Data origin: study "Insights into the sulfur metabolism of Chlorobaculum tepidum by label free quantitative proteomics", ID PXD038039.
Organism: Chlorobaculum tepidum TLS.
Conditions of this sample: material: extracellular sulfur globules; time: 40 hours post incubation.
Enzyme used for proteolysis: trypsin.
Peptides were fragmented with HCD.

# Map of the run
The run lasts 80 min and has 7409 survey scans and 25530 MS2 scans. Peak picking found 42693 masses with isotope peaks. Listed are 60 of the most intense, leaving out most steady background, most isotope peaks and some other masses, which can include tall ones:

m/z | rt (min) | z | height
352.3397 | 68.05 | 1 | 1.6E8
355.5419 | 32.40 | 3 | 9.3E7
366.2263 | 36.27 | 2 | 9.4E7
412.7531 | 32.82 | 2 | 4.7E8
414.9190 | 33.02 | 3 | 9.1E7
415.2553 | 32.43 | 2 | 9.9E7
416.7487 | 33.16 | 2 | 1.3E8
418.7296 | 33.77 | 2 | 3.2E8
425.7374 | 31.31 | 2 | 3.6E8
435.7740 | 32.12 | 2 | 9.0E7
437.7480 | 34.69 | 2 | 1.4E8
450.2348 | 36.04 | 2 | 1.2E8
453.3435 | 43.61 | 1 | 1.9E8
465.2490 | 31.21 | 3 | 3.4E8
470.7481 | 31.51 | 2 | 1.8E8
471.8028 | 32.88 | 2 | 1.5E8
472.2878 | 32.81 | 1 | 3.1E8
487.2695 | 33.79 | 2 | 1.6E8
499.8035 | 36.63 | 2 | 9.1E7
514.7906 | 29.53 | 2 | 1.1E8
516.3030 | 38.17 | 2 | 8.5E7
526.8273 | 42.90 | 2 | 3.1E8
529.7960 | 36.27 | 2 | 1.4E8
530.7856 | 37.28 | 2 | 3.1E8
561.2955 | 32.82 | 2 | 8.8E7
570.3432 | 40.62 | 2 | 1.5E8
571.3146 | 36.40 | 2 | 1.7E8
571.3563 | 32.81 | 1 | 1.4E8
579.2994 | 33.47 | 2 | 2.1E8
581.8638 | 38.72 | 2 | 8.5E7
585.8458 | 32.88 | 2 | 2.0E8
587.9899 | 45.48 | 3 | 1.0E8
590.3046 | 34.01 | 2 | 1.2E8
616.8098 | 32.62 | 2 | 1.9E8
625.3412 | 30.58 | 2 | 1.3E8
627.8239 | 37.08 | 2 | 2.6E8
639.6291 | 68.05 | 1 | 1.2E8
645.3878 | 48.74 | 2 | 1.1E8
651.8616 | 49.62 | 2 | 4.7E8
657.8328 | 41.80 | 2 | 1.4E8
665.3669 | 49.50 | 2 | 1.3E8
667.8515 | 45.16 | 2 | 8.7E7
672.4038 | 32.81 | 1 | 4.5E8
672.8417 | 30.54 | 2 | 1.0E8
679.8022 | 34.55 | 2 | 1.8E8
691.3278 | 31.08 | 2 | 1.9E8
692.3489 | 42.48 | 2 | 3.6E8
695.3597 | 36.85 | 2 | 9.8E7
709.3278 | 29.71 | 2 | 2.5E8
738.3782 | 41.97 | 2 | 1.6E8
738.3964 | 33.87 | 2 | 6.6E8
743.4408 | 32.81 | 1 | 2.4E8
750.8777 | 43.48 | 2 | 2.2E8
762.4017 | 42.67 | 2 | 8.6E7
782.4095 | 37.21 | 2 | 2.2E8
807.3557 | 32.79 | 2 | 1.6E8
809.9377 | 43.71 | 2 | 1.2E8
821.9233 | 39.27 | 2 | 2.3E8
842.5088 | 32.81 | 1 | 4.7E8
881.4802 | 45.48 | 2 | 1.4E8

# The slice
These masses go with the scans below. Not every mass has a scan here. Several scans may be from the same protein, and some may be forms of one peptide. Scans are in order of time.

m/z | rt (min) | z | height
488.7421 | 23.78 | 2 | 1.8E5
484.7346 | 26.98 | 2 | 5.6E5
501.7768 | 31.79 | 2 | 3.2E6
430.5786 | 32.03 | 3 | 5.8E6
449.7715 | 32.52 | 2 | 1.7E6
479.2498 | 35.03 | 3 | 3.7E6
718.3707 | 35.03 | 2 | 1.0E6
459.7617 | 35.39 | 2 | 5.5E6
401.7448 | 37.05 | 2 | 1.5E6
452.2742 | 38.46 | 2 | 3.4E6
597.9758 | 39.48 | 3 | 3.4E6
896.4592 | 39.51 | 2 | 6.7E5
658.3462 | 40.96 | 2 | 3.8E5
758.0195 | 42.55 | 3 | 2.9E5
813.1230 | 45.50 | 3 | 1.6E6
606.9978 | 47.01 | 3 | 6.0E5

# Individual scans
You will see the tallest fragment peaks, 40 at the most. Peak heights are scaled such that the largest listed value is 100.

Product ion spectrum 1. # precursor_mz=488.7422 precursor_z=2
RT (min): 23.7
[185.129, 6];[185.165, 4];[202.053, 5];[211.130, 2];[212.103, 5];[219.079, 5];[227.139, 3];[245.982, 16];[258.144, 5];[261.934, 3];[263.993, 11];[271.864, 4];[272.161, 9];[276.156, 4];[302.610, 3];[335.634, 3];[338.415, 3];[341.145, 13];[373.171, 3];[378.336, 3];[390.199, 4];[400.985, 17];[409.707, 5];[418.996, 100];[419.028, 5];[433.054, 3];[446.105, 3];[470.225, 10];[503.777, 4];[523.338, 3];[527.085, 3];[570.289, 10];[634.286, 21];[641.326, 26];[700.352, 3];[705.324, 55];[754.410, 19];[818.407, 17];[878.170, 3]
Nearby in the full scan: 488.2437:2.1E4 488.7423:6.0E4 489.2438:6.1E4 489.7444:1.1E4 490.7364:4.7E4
Best hit: SAIAM[Oxidation]PNEK
Estimated probability: 0.99
Source protein: Rubredoxin:oxygen oxidoreductase, putative (CT2285, Q8KA83)
Labelled peaks: y2-H2O at 258.144; b3 at 272.161; y2 at 276.156; internal-PNE at 341.145; y3-NH3 at 373.171; y3 at 390.199; y7++ at 409.707; y4-NH3 at 470.225; y5-CH4SO at 570.289; y5 at 634.286; y6-CH4SO at 641.326; y6 at 705.324; y7-CH4SO at 754.410; y7 at 818.407

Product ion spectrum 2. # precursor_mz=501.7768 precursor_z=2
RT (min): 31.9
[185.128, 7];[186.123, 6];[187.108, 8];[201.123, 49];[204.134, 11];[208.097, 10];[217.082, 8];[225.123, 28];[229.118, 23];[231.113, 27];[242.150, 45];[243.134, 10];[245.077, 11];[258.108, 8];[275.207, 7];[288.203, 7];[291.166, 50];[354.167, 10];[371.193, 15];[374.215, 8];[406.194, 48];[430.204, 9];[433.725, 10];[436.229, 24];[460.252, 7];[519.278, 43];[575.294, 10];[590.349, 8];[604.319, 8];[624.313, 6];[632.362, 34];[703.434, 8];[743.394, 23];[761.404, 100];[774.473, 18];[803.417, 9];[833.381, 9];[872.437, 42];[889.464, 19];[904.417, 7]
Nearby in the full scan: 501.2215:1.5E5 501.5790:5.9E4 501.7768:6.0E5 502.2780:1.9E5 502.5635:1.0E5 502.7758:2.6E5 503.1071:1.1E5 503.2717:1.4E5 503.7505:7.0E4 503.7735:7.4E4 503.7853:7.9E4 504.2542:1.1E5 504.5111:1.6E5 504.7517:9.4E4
Best hit: LQELIDSGK
Estimated probability: 0.99
Source protein: Hydrogenase, putative (CT0474, Q8KF58)
Labelled peaks: y2-H2O at 186.123; y2-NH3 at 187.108; internal-ID-CO at 201.123; y2 at 204.134; b2-NH3 at 225.123; internal-ID at 229.118; b2 at 242.150; internal-EL at 243.134; internal-QE at 258.108; y3 at 291.166; b3-NH3 at 354.167; b3 at 371.193; y4 at 406.194; y8-H2O++ at 436.229; y5 at 519.278; y6 at 632.362; y7-H2O at 743.394; y7 at 761.404; y8-NH3 at 872.437; y8 at 889.464

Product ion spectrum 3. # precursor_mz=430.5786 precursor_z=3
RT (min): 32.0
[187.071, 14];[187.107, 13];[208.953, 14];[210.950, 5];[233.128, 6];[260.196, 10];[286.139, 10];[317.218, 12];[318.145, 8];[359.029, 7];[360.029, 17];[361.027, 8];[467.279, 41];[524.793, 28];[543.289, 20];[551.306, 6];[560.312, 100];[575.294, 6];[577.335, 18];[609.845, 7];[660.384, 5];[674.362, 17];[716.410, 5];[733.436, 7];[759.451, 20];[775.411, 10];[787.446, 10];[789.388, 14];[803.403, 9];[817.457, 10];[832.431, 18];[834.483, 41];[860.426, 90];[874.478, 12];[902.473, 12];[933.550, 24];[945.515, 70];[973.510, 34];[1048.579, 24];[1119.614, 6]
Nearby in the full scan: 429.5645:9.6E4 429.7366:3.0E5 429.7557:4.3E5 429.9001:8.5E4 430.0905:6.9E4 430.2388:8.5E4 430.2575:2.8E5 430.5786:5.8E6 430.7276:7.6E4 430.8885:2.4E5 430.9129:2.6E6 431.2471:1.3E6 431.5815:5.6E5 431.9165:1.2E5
Best hit: AVADVTRPYGIK
Estimated probability: 0.99
Source protein: Hydrogenase, putative (CT0474, Q8KF58)
Labelled peaks: internal-AD at 187.071; y2 at 260.196; internal-VAD at 286.139; y3 at 317.218; internal-PYG at 318.145; y8++ at 467.279; y9++ at 524.793; y10-H2O++ at 551.306; y10++ at 560.312; y5 at 577.335; y11++ at 609.845; y6-NH3 at 716.410; y6 at 733.436; y7-NH3 at 817.457; y7 at 834.483; y8 at 933.550; a9 at 945.515; b9 at 973.510; y9 at 1048.579; y10 at 1119.614

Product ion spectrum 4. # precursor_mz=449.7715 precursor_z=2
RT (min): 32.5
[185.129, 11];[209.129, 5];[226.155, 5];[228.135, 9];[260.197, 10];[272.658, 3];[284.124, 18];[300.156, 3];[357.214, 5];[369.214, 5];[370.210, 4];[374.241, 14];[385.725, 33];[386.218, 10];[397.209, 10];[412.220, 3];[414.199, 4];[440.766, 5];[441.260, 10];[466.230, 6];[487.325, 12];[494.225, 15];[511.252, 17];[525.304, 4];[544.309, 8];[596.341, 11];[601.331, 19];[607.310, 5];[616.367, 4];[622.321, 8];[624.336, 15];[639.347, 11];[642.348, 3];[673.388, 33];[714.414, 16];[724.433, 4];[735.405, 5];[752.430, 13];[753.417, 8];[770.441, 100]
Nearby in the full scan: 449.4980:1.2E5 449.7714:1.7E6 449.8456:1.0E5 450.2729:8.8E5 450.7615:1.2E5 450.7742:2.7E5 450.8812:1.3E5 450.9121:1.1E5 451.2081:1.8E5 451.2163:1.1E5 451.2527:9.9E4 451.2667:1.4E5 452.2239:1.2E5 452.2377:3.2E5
Best hit: AILGPSGVGK
Estimated probability: 0.99
Source protein: ABC transporter, ATP-binding protein (CT0326, Q8KFK0)
Labelled peaks: b2 at 185.129; y6++ at 272.658; prec-H2O++ at 440.766; prec-NH3++ at 441.260; y6 at 544.309; b7 at 596.341; y7 at 601.331; y8 at 714.414; a9 at 724.433; b9 at 752.430

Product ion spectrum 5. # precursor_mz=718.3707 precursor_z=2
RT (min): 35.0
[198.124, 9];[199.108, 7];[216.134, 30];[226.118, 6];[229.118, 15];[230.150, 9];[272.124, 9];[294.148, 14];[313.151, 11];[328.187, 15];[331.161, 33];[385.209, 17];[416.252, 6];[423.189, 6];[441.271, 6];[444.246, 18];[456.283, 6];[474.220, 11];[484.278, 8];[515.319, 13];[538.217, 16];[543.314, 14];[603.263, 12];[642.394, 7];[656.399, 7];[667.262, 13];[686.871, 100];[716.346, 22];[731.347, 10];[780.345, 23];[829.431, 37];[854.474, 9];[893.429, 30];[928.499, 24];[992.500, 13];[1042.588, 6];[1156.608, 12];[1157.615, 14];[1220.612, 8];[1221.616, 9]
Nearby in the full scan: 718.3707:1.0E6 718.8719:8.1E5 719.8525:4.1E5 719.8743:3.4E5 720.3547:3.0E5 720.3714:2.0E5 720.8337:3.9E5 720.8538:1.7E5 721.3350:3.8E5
Best hit: SKDLVILEDEM[Oxidation]K
Estimated probability: 0.99
Source protein: Hydrogenase, putative (CT0474, Q8KF58)
Labelled peaks: b2-H2O at 198.124; b2-NH3 at 199.108; b2 at 216.134; y2-CH4SO at 230.150; y2 at 294.148; b3-H2O at 313.151; internal-DLV at 328.187; b3 at 331.161; a4 at 416.252; y3 at 423.189; internal-DLVI at 441.271; b4 at 444.246; internal-KDLV at 456.283; y4-CH4SO at 474.220; a5 at 515.319; y4 at 538.217; b5 at 543.314; y5-CH4SO at 603.263; b6 at 656.399; y5 at 667.262; y6-CH4SO at 716.346; y6 at 780.345; y7-CH4SO at 829.431; y7 at 893.429; y8-CH4SO at 928.499; y8 at 992.500; y10-CH4SO at 1156.608; y10-CH4SO 13C at 1157.615; y10 at 1220.612; y10 13C at 1221.616

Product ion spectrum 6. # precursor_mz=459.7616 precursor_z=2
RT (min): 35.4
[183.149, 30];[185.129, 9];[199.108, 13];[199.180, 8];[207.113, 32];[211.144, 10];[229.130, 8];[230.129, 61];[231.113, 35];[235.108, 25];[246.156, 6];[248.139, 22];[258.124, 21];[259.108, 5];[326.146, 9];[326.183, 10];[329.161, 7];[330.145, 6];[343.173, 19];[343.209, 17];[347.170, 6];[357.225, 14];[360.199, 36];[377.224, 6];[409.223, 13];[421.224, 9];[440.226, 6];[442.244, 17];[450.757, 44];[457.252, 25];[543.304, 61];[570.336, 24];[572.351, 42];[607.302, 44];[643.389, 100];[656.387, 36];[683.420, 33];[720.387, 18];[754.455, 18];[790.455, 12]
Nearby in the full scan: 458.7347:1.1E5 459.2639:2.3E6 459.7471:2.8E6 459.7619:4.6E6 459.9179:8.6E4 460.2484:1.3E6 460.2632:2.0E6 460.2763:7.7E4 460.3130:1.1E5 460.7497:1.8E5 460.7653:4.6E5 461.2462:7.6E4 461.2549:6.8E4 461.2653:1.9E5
Best hit: QFALVNAR
Estimated probability: 0.99
Source protein: Succinate/fumarate oxidoreductase, putative (CT2040, Q8KAW1)
Labelled peaks: y2-NH3 at 229.130; y2 at 246.156; a2 at 248.139; b2-H2O at 258.124; b2-NH3 at 259.108; b3-H2O at 329.161; b3-NH3 at 330.145; y3-NH3 at 343.173; b3 at 347.170; y3 at 360.199; b4-H2O at 442.244; prec-H2O++ at 450.757; y5 at 572.351; y6 at 643.389; y7 at 790.455
Likely co-fragmented peptide: YALLNPAR [z=2] - b2 at 235.108; y3 at 343.209; y4 at 457.252; y5 at 570.336; y6 at 683.420; y7 at 754.455

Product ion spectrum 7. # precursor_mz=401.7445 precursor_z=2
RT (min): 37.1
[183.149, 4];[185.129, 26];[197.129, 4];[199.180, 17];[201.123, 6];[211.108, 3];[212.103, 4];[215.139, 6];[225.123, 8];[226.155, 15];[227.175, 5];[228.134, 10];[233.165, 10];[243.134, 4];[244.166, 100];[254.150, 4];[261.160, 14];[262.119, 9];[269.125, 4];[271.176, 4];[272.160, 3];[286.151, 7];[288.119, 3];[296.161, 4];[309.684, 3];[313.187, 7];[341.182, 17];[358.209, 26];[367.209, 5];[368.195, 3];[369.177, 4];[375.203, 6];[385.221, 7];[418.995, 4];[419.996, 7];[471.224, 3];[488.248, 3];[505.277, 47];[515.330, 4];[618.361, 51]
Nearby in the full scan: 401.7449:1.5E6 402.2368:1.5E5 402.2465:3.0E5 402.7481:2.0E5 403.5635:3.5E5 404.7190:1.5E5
Best hit: ALIFNPK
Estimated probability: 0.98
Source protein: ABC transporter, ATP-binding protein (CT0326, Q8KFK0)
Labelled peaks: b2 at 185.129; internal-LI-CO at 199.180; internal-NP at 212.103; y2-H2O at 226.155; internal-LI at 227.175; internal-IF-CO at 233.165; y2 at 244.166; internal-IF at 261.160; internal-FN at 262.119; y5++ at 309.684; y3-NH3 at 341.182; y3 at 358.209; internal-IFN at 375.203; y4-NH3 at 488.248; y4 at 505.277; y5 at 618.361

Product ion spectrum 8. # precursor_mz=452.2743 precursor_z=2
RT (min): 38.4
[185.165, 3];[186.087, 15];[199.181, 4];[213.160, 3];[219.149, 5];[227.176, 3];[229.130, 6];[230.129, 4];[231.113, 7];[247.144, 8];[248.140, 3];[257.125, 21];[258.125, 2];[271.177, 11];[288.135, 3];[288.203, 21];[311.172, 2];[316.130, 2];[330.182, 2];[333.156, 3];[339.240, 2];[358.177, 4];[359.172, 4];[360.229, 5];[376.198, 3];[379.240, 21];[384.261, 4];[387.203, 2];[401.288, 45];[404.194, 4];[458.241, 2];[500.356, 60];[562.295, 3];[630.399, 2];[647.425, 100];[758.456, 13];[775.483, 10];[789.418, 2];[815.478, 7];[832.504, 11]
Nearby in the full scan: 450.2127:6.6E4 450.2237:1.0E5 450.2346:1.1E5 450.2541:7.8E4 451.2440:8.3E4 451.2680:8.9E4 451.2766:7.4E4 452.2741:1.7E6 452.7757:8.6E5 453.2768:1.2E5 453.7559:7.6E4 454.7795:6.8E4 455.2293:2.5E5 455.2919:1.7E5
Best hit: AGQFVIIR
Estimated probability: 0.99
Source protein: Hydrogenase, putative (CT0474, Q8KF58)
Labelled peaks: internal-VI-CO at 185.165; internal-GQ at 186.087; internal-II-CO at 199.181; internal-VI at 213.160; internal-FV-CO at 219.149; internal-II at 227.176; a3 at 229.130; internal-FV at 247.144; b3 at 257.125; y2-NH3 at 271.177; y2 at 288.203; internal-GQF at 333.156; internal-FVI at 360.229; a4 at 376.198; y3-NH3 at 384.261; y3 at 401.288; b4 at 404.194; y4 at 500.356; y5-NH3 at 630.399; y5 at 647.425; y6-NH3 at 758.456; y6 at 775.483; y7-NH3 at 815.478; y7 at 832.504

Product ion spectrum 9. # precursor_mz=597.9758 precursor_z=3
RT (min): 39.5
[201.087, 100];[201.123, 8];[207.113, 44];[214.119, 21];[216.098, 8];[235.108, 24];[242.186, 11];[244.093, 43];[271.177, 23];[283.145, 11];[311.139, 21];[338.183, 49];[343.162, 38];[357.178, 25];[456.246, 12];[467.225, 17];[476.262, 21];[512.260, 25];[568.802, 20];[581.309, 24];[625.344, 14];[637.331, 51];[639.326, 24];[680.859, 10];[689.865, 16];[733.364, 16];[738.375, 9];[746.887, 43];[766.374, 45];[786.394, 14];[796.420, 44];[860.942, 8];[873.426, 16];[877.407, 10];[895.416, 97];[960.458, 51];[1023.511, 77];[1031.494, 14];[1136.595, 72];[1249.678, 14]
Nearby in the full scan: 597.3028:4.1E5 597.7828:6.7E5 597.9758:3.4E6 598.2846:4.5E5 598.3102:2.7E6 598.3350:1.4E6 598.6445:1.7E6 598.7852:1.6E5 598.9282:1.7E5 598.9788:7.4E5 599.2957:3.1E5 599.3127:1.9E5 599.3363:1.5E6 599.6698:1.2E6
Best hit: AEVNEILKEEGLEYR
Estimated probability: 0.99
Source protein: Succinate/fumarate oxidoreductase, putative (CT2040, Q8KAW1)
Labelled peaks: b2 at 201.087; internal-VN at 214.119; internal-NE-CO at 216.098; internal-LK at 242.186; internal-NE at 244.093; y2 at 338.183; internal-EVN at 343.162; internal-NEI at 357.178; internal-VNEI at 456.246; y3 at 467.225; y8++ at 512.260; y9++ at 568.802; y10++ at 625.344; y5 at 637.331; y11-H2O++ at 680.859; y11++ at 689.865; y12-NH3++ at 738.375; y12++ at 746.887; y6 at 766.374; y13++ at 796.420; y14++ at 860.942; y7-H2O at 877.407; y7 at 895.416; y8 at 1023.511; y9 at 1136.595; y10 at 1249.678

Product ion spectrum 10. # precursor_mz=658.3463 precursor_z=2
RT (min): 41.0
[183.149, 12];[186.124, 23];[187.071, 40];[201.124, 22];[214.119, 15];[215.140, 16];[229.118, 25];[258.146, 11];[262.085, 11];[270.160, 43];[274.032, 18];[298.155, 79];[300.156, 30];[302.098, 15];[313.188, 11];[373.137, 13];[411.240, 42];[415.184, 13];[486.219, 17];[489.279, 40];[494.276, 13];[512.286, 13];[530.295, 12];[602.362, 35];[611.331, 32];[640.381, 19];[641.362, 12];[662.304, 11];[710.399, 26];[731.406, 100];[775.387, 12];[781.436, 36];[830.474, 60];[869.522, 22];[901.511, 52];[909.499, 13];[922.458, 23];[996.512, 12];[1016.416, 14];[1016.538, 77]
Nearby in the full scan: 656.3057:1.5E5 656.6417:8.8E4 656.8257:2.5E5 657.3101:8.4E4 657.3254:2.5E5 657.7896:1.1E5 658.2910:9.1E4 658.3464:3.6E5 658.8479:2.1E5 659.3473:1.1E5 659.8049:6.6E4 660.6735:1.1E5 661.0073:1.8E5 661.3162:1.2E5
Best hit: DALDAVELGSAVR
Estimated probability: 0.99
Source protein: Uncharacterized protein (CT0589, Q8KEU3)
Labelled peaks: b2 at 187.071; internal-LD-CO at 201.124; internal-LD at 229.118; internal-LGS at 258.146; b3 at 300.156; b4 at 415.184; b5 at 486.219; y5 at 489.279; y6 at 602.362; y7 at 731.406; y8 at 830.474; y9 at 901.511; y10 at 1016.538

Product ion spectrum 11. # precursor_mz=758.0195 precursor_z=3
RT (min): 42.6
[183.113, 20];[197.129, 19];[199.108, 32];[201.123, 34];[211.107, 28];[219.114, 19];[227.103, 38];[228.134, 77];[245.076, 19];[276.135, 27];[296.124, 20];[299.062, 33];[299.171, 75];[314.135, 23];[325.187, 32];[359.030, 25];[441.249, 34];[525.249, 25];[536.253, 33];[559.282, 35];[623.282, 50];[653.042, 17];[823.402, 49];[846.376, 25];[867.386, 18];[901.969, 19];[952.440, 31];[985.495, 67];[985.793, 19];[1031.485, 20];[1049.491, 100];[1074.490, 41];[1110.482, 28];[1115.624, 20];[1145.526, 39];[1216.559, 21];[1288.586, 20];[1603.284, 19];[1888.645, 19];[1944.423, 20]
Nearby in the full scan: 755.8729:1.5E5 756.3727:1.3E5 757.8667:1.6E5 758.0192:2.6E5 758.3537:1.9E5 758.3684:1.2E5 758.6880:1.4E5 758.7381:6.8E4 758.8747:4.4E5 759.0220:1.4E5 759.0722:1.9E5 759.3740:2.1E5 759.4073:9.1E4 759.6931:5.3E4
Best hit: FAGLEGYEDQLPESLSGGM[Oxidation]QK
Estimated probability: 0.90
Source protein: ABC transporter, ATP-binding protein (CT0326, Q8KFK0)
Labelled peaks: b2 at 219.114; b3 at 276.135; internal-PES-H2O at 296.124; internal-PES at 314.135; y10++ at 525.249; y5 at 536.253; y6-CH4SO at 559.282; y6 at 623.282; y8 at 823.402; b8 at 867.386; y9 at 952.440; y10-CH4SO at 985.495; y10-H2O at 1031.485; y10 at 1049.491; b10 at 1110.482

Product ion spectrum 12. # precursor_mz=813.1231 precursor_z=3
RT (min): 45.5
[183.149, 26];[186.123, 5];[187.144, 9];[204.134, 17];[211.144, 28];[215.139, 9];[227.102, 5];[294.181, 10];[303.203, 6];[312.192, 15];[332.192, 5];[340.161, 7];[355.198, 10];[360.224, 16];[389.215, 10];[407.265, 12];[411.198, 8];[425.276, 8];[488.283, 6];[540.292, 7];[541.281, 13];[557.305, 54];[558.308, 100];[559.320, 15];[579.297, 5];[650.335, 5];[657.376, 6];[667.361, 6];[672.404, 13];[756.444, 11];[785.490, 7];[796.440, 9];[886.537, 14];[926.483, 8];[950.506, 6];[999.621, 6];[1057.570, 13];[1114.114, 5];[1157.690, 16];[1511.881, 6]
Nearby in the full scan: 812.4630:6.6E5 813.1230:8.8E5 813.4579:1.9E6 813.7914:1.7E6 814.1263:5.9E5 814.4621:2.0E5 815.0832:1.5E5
Best hit: IPLTIADSDPEKGTITIIAQGVGK
Estimated probability: 0.99
Source protein: Hydrogenase, putative (CT0474, Q8KF58)
Labelled peaks: a2 at 183.149; y2-H2O at 186.123; internal-LT-CO at 187.144; y2 at 204.134; b2 at 211.144; internal-LT at 215.139; internal-PE at 227.102; internal-PLT-H2O at 294.181; y3 at 303.203; internal-PLT at 312.192; internal-PEK at 355.198; y4 at 360.224; b4-H2O at 407.265; b4 at 425.276; y5 at 488.283; y6 at 559.320; y7 at 672.404; y15++ at 756.444; y8 at 785.490; y9 at 886.537; b9 at 926.483; y19++ at 950.506; y10 at 999.621; y21++ at 1057.570; y22++ at 1114.114; y12 at 1157.690; y15 at 1511.881

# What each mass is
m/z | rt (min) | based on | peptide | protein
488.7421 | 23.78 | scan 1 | SAIAM[Oxidation]PNEK | Rubredoxin:oxygen oxidoreductase, putative (Q8KA83)
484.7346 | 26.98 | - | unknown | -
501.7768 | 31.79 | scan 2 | LQELIDSGK | Hydrogenase, putative (Q8KF58)
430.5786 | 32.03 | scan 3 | AVADVTRPYGIK | Hydrogenase, putative (Q8KF58)
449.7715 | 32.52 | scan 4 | AILGPSGVGK | ABC transporter, ATP-binding protein (Q8KFK0)
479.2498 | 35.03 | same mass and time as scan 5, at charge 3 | SKDLVILEDEM[Oxidation]K | Hydrogenase, putative (Q8KF58)
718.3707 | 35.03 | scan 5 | SKDLVILEDEM[Oxidation]K | Hydrogenase, putative (Q8KF58)
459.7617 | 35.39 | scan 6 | QFALVNAR | Succinate/fumarate oxidoreductase, putative (Q8KAW1)
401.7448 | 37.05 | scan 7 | ALIFNPK | ABC transporter, ATP-binding protein (Q8KFK0)
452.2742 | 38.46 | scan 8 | AGQFVIIR | Hydrogenase, putative (Q8KF58)
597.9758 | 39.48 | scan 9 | AEVNEILKEEGLEYR | Succinate/fumarate oxidoreductase, putative (Q8KAW1)
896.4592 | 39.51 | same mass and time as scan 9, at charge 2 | AEVNEILKEEGLEYR | Succinate/fumarate oxidoreductase, putative (Q8KAW1)
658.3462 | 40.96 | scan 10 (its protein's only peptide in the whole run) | DALDAVELGSAVR | Uncharacterized protein (Q8KEU3) (rests on one peptide)
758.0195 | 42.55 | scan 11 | FAGLEGYEDQLPESLSGGM[Oxidation]QK | ABC transporter, ATP-binding protein (Q8KFK0)
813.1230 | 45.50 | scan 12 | IPLTIADSDPEKGTITIIAQGVGK | Hydrogenase, putative (Q8KF58)
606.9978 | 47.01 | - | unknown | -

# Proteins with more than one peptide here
- Scans 2, 3, 5, 8 and 12: 5 peptides of Hydrogenase, putative (CT0474, Q8KF58). These scans cover residues 30-37, 45-68, 135-146, 171-179 and 195-206 of its 281 residues.
- Scans 4, 7 and 11: 3 peptides of ABC transporter, ATP-binding protein (CT0326, Q8KFK0). These scans cover residues 31-40, 124-144 and 151-157 of its 244 residues.
- Scans 6 and 9: 2 peptides of Succinate/fumarate oxidoreductase, putative (CT2040, Q8KAW1). These scans cover residues 55-62 and 100-114 of its 283 residues.